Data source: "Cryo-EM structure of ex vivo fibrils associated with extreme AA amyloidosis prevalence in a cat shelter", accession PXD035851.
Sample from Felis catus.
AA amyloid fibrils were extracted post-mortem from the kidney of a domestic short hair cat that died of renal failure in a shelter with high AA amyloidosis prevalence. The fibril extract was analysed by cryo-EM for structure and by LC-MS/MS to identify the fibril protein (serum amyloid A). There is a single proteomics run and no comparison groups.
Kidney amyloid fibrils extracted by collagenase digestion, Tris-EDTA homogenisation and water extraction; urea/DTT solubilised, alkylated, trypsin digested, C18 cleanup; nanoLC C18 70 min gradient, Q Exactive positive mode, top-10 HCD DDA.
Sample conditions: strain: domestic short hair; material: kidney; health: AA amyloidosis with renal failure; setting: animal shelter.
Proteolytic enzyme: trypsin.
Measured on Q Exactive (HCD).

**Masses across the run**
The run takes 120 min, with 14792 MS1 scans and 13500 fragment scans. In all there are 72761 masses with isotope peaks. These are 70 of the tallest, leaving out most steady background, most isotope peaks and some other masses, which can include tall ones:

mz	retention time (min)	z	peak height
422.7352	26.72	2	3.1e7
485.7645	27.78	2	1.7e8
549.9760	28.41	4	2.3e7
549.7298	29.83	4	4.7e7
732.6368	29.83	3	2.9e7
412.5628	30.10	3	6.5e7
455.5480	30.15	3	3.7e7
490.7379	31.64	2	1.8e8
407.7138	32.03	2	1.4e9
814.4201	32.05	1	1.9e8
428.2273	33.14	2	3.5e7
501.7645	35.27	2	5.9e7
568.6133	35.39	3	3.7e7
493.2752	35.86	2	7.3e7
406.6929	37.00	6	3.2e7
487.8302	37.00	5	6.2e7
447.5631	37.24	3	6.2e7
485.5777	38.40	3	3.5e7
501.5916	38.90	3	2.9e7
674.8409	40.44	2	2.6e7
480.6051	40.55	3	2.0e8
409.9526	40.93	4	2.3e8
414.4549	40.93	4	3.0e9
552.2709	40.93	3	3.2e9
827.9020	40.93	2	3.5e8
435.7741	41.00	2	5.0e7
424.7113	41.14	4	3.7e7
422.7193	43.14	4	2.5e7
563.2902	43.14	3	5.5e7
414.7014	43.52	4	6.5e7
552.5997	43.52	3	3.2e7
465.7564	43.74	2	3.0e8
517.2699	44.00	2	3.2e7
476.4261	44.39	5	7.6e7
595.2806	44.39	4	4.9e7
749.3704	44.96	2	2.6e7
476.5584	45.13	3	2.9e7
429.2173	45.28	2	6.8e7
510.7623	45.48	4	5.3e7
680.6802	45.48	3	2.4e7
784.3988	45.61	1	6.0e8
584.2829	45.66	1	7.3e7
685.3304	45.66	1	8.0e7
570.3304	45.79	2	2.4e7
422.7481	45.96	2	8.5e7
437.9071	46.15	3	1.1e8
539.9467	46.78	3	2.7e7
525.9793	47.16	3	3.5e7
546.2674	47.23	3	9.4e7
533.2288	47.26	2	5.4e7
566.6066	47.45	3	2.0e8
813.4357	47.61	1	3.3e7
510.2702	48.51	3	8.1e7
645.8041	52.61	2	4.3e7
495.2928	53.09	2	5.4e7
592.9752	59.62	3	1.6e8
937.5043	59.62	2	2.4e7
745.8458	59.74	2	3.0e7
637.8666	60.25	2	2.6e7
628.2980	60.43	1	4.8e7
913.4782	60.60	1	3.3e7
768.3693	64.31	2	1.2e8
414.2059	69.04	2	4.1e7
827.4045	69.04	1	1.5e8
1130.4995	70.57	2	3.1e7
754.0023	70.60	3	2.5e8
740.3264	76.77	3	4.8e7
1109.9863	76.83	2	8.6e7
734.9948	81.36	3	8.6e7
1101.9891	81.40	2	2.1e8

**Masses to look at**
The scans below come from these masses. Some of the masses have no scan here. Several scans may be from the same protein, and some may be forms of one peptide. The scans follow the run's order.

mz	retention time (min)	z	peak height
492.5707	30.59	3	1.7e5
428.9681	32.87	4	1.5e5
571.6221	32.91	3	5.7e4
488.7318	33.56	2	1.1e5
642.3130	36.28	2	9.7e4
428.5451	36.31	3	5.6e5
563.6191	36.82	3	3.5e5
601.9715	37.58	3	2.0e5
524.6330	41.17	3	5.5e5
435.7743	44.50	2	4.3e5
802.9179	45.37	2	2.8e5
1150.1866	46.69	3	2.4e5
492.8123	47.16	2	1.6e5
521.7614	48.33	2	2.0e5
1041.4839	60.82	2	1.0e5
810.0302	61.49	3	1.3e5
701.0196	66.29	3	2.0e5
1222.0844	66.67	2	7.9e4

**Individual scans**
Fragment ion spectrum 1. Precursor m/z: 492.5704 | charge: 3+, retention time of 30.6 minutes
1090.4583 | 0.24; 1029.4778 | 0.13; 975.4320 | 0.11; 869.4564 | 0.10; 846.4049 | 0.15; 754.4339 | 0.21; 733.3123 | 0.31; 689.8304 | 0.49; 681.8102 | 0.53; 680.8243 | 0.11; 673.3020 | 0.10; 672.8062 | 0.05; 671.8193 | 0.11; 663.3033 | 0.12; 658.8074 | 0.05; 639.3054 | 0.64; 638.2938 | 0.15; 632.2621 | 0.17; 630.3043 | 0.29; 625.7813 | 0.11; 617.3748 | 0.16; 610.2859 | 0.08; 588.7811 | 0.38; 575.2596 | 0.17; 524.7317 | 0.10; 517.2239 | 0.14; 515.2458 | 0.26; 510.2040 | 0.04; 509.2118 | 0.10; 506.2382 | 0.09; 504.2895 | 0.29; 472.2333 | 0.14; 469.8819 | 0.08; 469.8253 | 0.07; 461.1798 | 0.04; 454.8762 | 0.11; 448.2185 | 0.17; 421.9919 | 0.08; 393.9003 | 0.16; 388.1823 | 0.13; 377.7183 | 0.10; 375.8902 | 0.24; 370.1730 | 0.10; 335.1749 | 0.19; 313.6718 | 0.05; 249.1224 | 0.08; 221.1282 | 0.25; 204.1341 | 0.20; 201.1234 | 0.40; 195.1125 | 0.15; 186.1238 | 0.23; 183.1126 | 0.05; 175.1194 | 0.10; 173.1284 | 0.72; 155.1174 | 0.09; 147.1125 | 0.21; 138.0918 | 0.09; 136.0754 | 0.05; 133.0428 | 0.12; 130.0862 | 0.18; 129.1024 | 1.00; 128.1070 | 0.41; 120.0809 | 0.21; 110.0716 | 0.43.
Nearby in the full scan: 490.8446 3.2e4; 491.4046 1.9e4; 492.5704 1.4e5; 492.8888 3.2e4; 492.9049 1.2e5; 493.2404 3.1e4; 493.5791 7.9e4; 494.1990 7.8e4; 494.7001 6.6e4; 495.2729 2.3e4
Candidate sequences:
* ISGKDEITC(+57.02)HMGK (firm)
Ions assigned:
110.07 H immonium
129.10 y1-H2O
130.09 y1-NH3
133.04 C(cam) immonium
147.11 y1
173.13 a2
183.11 b2-H2O
186.12 y2-H2O
201.12 b2
204.13 y2
335.17 y3
388.18 internal SGKD
454.88 y12+++
472.23 y4
630.30 b6
632.26 y5
638.29 y11++
672.81 y12-H2O++
673.30 y12-NH3++
681.81 y12++
733.31 y6
975.43 y8
1090.46 y9

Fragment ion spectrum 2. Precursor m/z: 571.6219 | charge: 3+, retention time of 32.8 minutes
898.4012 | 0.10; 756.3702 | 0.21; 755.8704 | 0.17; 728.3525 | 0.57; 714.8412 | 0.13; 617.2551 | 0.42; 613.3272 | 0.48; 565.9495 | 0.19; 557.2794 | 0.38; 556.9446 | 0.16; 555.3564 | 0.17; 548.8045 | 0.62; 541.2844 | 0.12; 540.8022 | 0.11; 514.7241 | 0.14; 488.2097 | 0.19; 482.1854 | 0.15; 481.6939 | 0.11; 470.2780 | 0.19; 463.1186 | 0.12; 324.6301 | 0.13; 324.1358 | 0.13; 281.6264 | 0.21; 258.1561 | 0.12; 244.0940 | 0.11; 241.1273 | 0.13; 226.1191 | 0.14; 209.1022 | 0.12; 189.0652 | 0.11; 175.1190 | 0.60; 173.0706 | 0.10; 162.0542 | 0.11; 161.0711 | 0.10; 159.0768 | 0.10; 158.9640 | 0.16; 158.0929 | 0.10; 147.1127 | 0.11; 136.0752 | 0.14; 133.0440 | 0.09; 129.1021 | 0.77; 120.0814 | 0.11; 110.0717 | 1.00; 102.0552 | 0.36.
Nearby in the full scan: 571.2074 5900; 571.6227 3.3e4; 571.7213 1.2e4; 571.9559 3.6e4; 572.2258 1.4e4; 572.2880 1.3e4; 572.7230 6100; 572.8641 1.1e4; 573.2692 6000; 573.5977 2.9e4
Candidate sequences:
* TRDDEPAC(+57.02)GRPLGIR (good)
Ions assigned:
102.06 E immonium
133.04 C(cam) immonium
158.09 y1-NH3
175.12 y1
241.13 b2-NH3
258.16 b2
488.21 b4
548.80 y10++
555.36 y5
565.95 p-NH3+++
613.33 y11++
617.26 b5
728.35 y13++

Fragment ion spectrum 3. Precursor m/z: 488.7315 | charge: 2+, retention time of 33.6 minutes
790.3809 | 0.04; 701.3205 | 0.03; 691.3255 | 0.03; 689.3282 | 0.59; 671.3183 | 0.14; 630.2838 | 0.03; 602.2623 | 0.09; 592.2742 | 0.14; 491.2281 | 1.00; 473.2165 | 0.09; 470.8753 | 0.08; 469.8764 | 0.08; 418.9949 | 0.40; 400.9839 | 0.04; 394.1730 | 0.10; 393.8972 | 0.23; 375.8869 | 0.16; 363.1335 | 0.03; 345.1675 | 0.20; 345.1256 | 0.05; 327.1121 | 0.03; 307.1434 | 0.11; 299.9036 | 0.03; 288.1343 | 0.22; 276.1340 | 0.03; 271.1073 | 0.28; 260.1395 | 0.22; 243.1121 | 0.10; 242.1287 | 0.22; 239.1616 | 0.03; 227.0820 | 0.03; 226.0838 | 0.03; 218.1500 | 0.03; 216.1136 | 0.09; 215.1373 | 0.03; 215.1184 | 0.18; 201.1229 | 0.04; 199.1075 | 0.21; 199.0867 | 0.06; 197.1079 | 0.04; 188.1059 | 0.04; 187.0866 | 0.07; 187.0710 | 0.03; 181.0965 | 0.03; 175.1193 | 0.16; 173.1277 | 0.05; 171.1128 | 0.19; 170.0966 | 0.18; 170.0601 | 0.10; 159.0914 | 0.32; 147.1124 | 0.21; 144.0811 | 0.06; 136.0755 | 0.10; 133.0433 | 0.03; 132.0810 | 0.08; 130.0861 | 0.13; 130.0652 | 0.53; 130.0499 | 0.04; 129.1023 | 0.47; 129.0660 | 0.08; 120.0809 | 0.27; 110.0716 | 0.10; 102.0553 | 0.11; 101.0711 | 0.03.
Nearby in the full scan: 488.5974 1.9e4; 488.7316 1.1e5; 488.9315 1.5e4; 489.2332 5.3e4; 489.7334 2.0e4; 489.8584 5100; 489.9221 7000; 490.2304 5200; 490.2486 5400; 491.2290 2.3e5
Candidate sequences:
* WTPTPSC(+57.02)K (firm)
Ions assigned:
129.10 y1-H2O
130.09 y1-NH3
133.04 C(cam) immonium
147.11 y1
159.09 W immonium
260.14 a2
288.13 b2
307.14 y2
345.17 y6++
394.17 y3
473.22 y4-H2O
491.23 y4
592.27 y5
671.32 y6-H2O
689.33 y6
790.38 y7

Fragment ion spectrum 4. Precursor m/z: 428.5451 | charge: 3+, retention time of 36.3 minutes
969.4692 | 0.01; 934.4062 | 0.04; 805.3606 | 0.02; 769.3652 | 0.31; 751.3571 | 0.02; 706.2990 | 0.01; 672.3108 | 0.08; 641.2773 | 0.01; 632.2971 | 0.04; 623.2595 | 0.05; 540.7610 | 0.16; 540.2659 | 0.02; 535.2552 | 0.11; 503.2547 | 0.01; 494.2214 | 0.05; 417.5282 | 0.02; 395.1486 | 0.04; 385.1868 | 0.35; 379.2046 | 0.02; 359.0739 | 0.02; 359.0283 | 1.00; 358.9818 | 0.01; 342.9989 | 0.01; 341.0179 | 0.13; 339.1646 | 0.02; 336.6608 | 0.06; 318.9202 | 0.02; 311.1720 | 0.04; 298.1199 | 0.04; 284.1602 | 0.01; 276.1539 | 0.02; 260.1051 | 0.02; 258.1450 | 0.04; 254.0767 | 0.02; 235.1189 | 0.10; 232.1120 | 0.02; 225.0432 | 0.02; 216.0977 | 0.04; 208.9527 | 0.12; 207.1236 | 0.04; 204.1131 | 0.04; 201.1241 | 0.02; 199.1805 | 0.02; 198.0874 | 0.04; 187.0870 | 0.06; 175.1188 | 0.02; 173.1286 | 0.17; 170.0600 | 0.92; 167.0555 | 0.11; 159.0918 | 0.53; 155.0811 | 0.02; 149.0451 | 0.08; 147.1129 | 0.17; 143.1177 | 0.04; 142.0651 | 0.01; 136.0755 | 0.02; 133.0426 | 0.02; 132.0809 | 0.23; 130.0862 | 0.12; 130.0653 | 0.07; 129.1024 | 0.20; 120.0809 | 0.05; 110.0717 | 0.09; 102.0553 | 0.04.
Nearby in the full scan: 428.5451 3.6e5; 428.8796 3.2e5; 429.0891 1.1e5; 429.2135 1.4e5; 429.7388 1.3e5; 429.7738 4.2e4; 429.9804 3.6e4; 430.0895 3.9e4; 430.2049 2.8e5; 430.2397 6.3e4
Candidate sequences:
* WQSIPHC(+57.02)VEK (firm)
Ions assigned:
102.06 E immonium
110.07 H immonium
129.10 y1-H2O
130.09 y1-NH3
133.04 C(cam) immonium
147.11 y1
159.09 W immonium
258.15 y2-H2O
276.15 y2
298.12 b2-NH3
336.66 y5++
385.19 y6++
395.15 internal PHC(+57.02)
494.22 internal PHC(+57.02)V
535.26 y4
540.27 y9-H2O++
540.76 y9-NH3++
623.26 internal PHC(+57.02)VE
672.31 y5
751.36 y6-H2O
769.37 y6

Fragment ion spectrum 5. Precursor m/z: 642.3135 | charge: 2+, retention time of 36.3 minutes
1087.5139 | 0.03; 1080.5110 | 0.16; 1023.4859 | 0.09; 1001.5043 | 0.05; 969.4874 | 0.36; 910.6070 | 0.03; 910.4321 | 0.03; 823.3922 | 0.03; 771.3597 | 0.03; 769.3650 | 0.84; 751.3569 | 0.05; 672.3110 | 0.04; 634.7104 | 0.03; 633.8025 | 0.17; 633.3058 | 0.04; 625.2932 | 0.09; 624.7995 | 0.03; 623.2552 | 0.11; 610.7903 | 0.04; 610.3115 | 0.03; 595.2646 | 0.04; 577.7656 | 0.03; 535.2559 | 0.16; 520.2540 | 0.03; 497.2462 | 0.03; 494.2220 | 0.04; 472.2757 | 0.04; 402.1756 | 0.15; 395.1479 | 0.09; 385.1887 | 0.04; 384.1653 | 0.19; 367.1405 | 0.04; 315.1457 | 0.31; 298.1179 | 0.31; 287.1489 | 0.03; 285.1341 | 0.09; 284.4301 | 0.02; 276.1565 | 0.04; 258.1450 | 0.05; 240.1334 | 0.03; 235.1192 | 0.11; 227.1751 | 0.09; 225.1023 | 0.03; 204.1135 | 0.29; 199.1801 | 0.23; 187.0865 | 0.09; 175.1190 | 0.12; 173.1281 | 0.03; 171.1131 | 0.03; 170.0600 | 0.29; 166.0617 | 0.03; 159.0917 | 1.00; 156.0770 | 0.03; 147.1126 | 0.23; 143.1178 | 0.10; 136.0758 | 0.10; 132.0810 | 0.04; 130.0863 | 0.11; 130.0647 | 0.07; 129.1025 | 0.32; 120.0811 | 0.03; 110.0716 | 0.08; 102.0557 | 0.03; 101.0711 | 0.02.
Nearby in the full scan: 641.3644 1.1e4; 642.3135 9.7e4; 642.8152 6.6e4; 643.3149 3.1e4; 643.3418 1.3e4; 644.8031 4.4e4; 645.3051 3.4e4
Same neutral mass as scan 4, at another charge and at about the same time. Recurring here: scan 4's y1, y2, y4, y5, y6 and y6++.
Candidate sequences:
* WQSIPHC(+57.02)VEK (firm)
Ions assigned:
101.07 Q immonium
102.06 E immonium
110.07 H immonium
129.10 y1-H2O
130.09 y1-NH3
147.11 y1
159.09 W immonium
235.12 internal PH
258.15 y2-H2O
276.16 y2
287.15 a2
298.12 b2-NH3
315.15 b2
384.17 b3-H2O
385.19 y6++
395.15 internal PHC(+57.02)
402.18 b3
494.22 internal PHC(+57.02)V
497.25 b4-H2O
535.26 y4
633.31 p-H2O++
633.80 p-NH3++
672.31 y5
751.36 y6-H2O
769.37 y6
969.49 y8
1080.51 y9-NH3

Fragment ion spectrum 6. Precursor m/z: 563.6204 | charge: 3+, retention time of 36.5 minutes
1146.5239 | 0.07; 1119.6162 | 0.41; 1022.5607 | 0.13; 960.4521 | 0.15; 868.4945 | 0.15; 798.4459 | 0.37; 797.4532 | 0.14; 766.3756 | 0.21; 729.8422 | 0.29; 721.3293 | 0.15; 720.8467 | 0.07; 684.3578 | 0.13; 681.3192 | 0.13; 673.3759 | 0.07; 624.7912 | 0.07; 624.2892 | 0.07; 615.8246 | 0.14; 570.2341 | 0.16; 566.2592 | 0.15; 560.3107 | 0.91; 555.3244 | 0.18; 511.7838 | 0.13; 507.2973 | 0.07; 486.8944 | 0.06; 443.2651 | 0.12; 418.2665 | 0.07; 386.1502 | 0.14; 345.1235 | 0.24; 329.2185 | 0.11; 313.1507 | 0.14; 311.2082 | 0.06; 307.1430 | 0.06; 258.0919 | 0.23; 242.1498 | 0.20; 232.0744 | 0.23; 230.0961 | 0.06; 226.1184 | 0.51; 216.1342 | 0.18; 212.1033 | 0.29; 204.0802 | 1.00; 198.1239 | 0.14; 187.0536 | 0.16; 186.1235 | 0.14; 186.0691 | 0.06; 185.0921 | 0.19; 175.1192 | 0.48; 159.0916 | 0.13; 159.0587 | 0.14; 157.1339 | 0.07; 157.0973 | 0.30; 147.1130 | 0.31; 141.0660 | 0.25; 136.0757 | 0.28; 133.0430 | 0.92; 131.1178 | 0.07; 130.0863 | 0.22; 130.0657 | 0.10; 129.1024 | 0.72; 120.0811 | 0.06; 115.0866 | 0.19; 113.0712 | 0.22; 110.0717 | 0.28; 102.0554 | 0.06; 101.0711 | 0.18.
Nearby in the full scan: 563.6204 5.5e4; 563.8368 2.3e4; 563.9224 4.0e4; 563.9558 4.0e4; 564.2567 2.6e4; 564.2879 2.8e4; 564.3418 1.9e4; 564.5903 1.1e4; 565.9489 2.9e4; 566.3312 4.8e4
Candidate sequences:
* SPC(+57.02)PQPPQIEHGTIK (firm)
Ions assigned:
101.07 Q immonium
102.06 E immonium
110.07 H immonium
129.10 y1-H2O
130.09 y1-NH3
133.04 C(cam) immonium
147.11 y1
157.10 a2
185.09 b2
345.12 b3
386.15 internal C(+57.02)PQ
418.27 y4
511.78 y9++
555.32 y5
560.31 y10++
570.23 b5
615.82 y11-NH3++
797.45 y7
1022.56 y9
1119.62 y10

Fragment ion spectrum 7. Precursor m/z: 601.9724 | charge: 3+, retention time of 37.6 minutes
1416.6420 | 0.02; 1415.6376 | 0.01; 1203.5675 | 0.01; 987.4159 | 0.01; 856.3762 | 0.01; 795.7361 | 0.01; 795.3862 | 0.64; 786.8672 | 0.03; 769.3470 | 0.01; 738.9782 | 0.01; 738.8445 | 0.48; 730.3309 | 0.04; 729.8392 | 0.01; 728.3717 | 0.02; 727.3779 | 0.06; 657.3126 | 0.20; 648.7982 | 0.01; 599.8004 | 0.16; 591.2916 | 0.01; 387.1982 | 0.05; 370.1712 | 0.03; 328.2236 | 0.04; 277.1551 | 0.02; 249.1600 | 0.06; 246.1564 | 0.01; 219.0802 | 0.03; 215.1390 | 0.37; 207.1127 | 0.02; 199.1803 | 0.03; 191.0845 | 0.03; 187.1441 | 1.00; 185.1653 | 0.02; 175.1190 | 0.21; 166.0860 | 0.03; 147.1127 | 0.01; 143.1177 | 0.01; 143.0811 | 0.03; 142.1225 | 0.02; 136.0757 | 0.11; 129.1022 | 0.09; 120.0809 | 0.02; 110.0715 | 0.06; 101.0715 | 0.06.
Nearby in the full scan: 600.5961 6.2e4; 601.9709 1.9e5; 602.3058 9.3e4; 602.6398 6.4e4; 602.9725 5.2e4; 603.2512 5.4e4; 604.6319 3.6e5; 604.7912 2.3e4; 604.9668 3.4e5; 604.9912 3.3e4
Candidate sequences:
* TIIYDNSNRPSGVPDR (good)
Ions assigned:
136.08 Y immonium
175.12 y1
187.14 a2
215.14 b2
249.16 internal IY-CO
277.16 internal IY
328.22 b3
370.17 y3-NH3
387.20 y3
591.29 y11-NH3++
599.80 y11++
648.80 y12-NH3++
657.31 y12++
727.38 y7
729.84 y13-H2O++
730.33 y13-NH3++
738.84 y13++
786.87 y14-NH3++
795.39 y14++

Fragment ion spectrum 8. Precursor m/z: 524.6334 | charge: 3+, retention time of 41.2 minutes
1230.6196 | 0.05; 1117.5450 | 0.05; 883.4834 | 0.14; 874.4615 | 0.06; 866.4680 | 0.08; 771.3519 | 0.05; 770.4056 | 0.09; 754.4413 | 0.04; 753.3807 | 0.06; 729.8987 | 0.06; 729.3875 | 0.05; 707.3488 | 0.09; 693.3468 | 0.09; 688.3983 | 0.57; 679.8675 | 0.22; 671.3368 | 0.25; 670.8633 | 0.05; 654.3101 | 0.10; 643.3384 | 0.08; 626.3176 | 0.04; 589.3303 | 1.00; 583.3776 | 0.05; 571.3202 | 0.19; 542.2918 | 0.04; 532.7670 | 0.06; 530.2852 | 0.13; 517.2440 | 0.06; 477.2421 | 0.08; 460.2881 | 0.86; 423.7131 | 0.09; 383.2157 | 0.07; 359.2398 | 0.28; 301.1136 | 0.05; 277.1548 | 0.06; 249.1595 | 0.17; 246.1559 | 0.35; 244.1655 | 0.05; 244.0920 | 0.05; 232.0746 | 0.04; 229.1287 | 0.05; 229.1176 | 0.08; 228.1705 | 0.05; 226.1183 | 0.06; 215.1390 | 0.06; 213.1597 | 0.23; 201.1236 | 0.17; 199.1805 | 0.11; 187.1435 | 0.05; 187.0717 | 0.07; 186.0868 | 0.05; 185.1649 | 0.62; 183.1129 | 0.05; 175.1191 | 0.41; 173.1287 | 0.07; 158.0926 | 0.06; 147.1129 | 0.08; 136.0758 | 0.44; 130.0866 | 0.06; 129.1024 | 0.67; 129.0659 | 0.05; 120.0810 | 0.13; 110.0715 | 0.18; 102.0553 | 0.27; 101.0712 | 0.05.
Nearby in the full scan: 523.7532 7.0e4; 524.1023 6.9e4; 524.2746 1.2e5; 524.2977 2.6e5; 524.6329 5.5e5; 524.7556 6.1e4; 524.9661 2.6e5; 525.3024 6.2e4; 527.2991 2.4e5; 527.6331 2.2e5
Candidate sequences:
* IVKLENGEVETIAR with an M+1 precursor (firm)
Ions assigned:
102.06 E immonium
158.09 y1-NH3
175.12 y1
185.16 a2
187.07 internal GE
187.14 internal TI-CO
201.12 internal EV-CO
213.16 b2
215.14 internal TI
228.17 internal VK
229.12 internal EV
229.13 y2-NH3
244.09 internal EN
246.16 y2
301.11 internal ENG
359.24 y3
460.29 y4
571.32 y5-H2O
583.38 b5
589.33 y5
670.86 y12-H2O++
679.87 y12++
688.40 y6
754.44 b7
866.47 b8-NH3
874.46 y8
883.48 b8
1117.55 y10
1230.62 y11

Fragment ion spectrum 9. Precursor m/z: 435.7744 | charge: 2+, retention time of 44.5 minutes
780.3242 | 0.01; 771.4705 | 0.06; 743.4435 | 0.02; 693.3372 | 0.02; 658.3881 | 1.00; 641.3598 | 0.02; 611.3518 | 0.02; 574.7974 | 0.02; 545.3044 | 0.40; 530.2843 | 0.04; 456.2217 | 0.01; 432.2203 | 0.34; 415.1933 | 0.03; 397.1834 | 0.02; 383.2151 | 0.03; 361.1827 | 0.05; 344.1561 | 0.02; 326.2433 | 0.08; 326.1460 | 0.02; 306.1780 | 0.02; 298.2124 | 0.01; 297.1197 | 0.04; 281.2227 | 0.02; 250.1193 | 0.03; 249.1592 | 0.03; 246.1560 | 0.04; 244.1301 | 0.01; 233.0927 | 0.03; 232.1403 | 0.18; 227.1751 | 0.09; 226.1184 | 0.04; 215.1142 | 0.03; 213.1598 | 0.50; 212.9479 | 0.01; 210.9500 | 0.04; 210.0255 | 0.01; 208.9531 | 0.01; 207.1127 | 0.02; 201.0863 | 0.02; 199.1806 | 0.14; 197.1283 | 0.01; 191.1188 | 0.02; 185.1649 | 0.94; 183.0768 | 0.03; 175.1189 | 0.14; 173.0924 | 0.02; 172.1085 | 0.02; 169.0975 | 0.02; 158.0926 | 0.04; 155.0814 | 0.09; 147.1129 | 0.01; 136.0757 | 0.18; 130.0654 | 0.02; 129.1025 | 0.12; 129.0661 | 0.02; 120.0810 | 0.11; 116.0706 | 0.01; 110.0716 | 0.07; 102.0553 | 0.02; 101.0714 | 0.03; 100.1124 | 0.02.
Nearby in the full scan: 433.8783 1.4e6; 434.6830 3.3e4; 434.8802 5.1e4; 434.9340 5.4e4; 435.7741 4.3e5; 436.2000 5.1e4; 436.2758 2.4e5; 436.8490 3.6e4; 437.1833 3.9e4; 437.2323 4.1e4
Candidate sequences:
* VILLAEGR (firm)
Ions assigned:
102.06 E immonium
158.09 y1-NH3
173.09 internal AE-CO
175.12 y1
183.08 internal AE-H2O
185.16 a2
199.18 internal IL-CO
201.09 internal AE
213.16 b2
215.11 y2-NH3
227.18 internal IL
232.14 y2
298.21 internal LLA
326.24 b3
344.16 y3-NH3
361.18 y3
415.19 y4-NH3
432.22 y4
545.30 y5
641.36 y6-NH3
658.39 y6
771.47 y7

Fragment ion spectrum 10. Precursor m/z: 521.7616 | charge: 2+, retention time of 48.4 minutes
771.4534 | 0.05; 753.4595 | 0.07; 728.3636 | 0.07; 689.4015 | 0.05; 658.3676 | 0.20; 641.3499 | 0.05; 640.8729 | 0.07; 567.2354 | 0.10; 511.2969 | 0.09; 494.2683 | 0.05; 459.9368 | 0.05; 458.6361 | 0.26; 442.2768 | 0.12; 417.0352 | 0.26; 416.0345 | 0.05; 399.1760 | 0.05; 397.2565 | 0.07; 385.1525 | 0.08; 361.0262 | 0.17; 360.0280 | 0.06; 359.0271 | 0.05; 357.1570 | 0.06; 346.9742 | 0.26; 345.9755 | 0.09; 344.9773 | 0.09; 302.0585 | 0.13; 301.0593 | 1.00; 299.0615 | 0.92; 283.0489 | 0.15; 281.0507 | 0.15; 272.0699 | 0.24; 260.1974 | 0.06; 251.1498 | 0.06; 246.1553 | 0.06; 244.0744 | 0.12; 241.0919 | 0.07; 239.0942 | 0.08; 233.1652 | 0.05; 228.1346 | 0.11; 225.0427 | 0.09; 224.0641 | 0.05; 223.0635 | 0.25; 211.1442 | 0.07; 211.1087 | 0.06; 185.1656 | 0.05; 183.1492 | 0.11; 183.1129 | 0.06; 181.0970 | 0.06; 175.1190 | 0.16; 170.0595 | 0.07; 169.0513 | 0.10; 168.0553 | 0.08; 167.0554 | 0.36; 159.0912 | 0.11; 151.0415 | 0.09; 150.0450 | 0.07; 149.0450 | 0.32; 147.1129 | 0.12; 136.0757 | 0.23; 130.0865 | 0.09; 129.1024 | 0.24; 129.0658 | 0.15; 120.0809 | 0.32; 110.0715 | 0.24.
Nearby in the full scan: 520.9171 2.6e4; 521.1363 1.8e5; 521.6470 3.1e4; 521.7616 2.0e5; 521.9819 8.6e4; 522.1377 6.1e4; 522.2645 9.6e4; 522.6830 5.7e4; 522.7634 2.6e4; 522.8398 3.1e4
Candidate sequences:
* (-17.03)-QC(+57.02)IFNHLK (firm)
Ions assigned:
110.07 H immonium
120.08 F immonium
129.10 y1-H2O
130.09 y1-NH3
147.11 y1
244.07 a2
260.20 y2
272.07 b2
357.16 a3
385.15 b3
397.26 y3
494.27 y4-NH3
511.30 y4
658.37 y5
771.45 y6

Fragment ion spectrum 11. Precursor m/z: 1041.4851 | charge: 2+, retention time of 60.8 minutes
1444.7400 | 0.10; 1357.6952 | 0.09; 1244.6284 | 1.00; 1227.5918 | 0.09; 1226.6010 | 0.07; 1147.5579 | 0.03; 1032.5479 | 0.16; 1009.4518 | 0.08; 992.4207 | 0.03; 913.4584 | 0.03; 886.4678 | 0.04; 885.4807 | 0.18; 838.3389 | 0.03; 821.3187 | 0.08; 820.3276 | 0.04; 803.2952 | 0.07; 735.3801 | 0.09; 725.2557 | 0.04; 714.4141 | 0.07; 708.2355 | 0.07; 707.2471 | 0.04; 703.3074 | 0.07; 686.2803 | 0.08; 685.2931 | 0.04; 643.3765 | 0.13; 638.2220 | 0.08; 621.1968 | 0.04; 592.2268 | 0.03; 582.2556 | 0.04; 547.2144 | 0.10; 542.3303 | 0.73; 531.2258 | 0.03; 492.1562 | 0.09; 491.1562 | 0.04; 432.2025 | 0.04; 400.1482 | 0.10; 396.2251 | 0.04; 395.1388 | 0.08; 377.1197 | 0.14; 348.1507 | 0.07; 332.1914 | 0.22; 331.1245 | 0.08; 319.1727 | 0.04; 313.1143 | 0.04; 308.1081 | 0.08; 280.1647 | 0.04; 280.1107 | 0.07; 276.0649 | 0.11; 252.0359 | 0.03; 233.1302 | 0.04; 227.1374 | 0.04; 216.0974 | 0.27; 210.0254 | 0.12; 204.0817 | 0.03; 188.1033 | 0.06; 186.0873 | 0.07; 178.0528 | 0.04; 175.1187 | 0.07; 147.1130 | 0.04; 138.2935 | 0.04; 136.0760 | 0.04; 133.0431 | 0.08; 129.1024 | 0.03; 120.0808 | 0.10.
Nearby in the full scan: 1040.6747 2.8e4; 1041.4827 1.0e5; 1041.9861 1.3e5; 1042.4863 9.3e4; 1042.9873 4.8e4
Candidate sequences:
* NTDC(+57.02)FSLPDFGNATPIGQK (firm)
Ions assigned:
120.08 F immonium
129.10 y1-H2O
133.04 C(cam) immonium
147.11 y1
186.09 internal NA
188.10 a2
216.10 b2
276.06 internal DC(+57.02)
280.11 internal C(+57.02)F-CO
308.11 internal C(+57.02)F
313.11 b3-H2O
331.12 b3
332.19 y3
395.14 internal C(+57.02)FS
396.23 internal PIGQ
491.16 b4
542.33 y5
621.20 b5-NH3
638.22 b5
643.38 y6
707.25 b6-H2O
708.24 b6-NH3
714.41 y7
725.26 b6
820.33 b7-H2O
821.32 b7-NH3
838.34 b7
885.48 y9
1032.55 y10
1226.60 y12-H2O
1227.59 y12-NH3
1244.63 y12
1357.70 y13
1444.74 y14

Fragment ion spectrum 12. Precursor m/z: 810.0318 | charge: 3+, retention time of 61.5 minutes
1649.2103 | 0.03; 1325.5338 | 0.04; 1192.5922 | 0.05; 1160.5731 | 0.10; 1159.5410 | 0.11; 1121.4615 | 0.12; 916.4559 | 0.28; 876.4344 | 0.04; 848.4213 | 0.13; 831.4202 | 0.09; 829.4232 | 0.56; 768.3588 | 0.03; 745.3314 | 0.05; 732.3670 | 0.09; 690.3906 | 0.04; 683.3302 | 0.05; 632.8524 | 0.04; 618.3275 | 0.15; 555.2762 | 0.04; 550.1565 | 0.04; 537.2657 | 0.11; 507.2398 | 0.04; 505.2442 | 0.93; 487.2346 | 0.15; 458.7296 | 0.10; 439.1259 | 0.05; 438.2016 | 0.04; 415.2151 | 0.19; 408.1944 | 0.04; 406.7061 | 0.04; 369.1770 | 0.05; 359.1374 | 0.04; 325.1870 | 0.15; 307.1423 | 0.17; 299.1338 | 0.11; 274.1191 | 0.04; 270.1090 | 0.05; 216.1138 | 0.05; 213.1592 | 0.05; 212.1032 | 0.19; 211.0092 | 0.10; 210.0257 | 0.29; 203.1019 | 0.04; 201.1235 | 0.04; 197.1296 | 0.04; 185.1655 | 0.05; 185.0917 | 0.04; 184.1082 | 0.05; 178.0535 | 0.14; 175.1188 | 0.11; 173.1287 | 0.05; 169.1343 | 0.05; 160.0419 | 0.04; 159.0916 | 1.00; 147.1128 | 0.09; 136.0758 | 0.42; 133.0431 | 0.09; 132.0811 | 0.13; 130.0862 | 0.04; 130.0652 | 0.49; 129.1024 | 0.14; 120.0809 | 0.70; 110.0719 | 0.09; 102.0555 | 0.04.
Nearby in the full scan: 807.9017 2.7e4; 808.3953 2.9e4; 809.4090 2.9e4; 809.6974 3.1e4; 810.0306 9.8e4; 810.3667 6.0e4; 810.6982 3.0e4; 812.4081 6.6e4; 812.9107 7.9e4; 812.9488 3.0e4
Candidate sequences:
* VGPDSVQC(+57.02)YDFGWSPNLPTC(+57.02)K with an M+1 precursor (firm)
Ions assigned:
120.08 F immonium
129.10 a2
130.09 y1-NH3
133.04 C(cam) immonium
136.08 Y immonium
147.11 y1
159.09 W immonium
184.11 internal PN-CO
185.09 internal SP
212.10 internal PN
270.11 internal GPD
274.12 internal WS
299.13 internal SPN
307.14 y2
325.19 internal PNL
359.14 internal PTC(+57.02)
369.18 b4
406.71 y7-NH3++
408.19 y3
415.22 y7++
438.20 b5-H2O
439.13 internal C(+57.02)YD
458.73 y8++
487.23 y4-H2O
505.24 y4
537.27 b6-H2O
555.28 b6
618.33 y5
683.33 b7
732.37 y6
829.42 y7
916.46 y8
1121.46 b10
1159.54 y10
1325.53 b12

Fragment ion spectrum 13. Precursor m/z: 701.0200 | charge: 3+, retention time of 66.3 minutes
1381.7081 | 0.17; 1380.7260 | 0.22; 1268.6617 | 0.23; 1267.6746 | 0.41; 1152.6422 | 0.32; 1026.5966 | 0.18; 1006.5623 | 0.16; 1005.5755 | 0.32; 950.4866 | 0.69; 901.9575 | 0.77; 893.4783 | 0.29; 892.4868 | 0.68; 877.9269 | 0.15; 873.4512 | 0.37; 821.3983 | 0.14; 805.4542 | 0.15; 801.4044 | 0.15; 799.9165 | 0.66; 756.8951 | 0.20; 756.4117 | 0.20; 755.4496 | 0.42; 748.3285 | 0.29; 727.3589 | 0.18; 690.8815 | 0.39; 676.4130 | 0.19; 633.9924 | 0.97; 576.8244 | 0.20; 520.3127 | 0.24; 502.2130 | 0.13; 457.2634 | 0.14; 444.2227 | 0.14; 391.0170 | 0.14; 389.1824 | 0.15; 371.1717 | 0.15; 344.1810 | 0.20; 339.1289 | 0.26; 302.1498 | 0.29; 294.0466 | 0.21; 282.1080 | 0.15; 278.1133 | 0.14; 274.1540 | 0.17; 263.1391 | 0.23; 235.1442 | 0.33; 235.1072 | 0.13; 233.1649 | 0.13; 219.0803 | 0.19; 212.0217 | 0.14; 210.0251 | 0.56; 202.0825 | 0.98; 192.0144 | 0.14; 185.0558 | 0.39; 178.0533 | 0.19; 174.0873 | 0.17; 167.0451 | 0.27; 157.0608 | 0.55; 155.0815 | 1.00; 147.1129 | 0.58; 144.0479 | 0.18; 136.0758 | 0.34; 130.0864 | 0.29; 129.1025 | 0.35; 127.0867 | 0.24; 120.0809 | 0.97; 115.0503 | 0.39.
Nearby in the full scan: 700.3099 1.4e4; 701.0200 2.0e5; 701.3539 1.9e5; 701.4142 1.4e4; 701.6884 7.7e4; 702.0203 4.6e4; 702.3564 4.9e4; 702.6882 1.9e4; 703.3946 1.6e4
Candidate sequences:
* SNPGFSMLDFLSERPYIK (firm)
Ions assigned:
120.08 F immonium
127.09 internal PG-CO
129.10 y1-H2O
130.09 y1-NH3
136.08 Y immonium
147.11 y1
155.08 internal PG
174.09 a2
185.06 b2-NH3
202.08 b2
219.08 internal SM
235.11 internal FS
282.11 b3-NH3
302.15 internal PGF
339.13 b4-NH3
389.18 internal PGFS
520.31 y4
576.82 y9++
633.99 y16+++
676.41 y5
690.88 y11++
799.92 y13++
805.45 y6
873.45 y14++
892.49 y7
901.96 y15++
950.49 y16++
1005.58 y8
1152.64 y9
1267.67 y10

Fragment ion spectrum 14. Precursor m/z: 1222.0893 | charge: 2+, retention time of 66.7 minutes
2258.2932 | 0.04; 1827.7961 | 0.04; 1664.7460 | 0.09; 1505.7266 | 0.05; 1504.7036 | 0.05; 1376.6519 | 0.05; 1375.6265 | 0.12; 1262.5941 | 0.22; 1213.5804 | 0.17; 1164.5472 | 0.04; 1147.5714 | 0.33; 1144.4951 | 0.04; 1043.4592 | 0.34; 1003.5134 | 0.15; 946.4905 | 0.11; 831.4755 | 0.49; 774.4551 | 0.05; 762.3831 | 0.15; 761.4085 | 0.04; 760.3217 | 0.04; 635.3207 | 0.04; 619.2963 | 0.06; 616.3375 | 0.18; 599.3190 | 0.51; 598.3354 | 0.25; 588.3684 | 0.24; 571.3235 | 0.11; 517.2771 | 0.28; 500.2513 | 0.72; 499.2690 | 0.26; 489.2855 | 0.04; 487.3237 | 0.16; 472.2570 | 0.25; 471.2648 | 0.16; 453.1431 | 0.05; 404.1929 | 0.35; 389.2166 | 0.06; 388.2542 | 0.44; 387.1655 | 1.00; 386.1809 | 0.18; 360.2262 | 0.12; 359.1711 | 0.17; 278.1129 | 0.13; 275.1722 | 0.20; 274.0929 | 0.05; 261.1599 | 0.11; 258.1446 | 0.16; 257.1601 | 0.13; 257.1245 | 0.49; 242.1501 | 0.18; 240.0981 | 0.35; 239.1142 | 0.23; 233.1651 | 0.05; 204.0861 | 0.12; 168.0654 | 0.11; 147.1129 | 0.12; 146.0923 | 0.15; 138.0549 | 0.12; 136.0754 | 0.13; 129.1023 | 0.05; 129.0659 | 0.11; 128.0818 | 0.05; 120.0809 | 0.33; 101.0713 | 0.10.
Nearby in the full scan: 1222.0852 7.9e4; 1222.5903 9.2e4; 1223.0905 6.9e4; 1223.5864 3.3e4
Candidate sequences: not identified

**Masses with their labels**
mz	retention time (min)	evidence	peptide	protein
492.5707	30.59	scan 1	ISGKDEITC(+57.02)HMGK	CFH
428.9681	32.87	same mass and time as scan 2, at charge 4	TRDDEPAC(+57.02)GRPLGIR	APMAP
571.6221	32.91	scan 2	TRDDEPAC(+57.02)GRPLGIR	APMAP
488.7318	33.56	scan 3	WTPTPSC(+57.02)K	CFH
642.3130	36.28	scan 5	WQSIPHC(+57.02)VEK	CFH
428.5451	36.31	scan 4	WQSIPHC(+57.02)VEK	CFH
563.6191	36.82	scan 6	SPC(+57.02)PQPPQIEHGTIK	CFH
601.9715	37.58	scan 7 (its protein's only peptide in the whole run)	TIIYDNSNRPSGVPDR	Ig lambda variable (A0A291NH89) (rests on one peptide)
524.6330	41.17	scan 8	IVKLENGEVETIAR with an M+1 precursor	APMAP
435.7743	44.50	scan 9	VILLAEGR	AHCY
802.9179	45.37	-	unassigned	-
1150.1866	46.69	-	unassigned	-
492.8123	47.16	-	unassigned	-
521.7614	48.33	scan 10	(-17.03)-QC(+57.02)IFNHLK	CFH
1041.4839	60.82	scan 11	NTDC(+57.02)FSLPDFGNATPIGQK	CFH
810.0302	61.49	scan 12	VGPDSVQC(+57.02)YDFGWSPNLPTC(+57.02)K with an M+1 precursor	CFH
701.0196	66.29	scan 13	SNPGFSMLDFLSERPYIK	APMAP
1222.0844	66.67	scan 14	unassigned	-

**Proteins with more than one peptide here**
- Scans 1, 3, 4, 5, 6, 10, 11 and 12: 7 peptides of Sushi domain-containing protein (CFH, A0ABI7ZF47). These scans cover residues 256-263, 388-395, 603-623, 857-881, 914-926 and 993-1011 of its 1181 residues.
- Scans 2, 8 and 13: 3 peptides of Adipocyte plasma membrane-associated protein (APMAP, A0ABI7VY13). These scans cover residues 192-205, 213-227 and 396-413 of its 487 residues.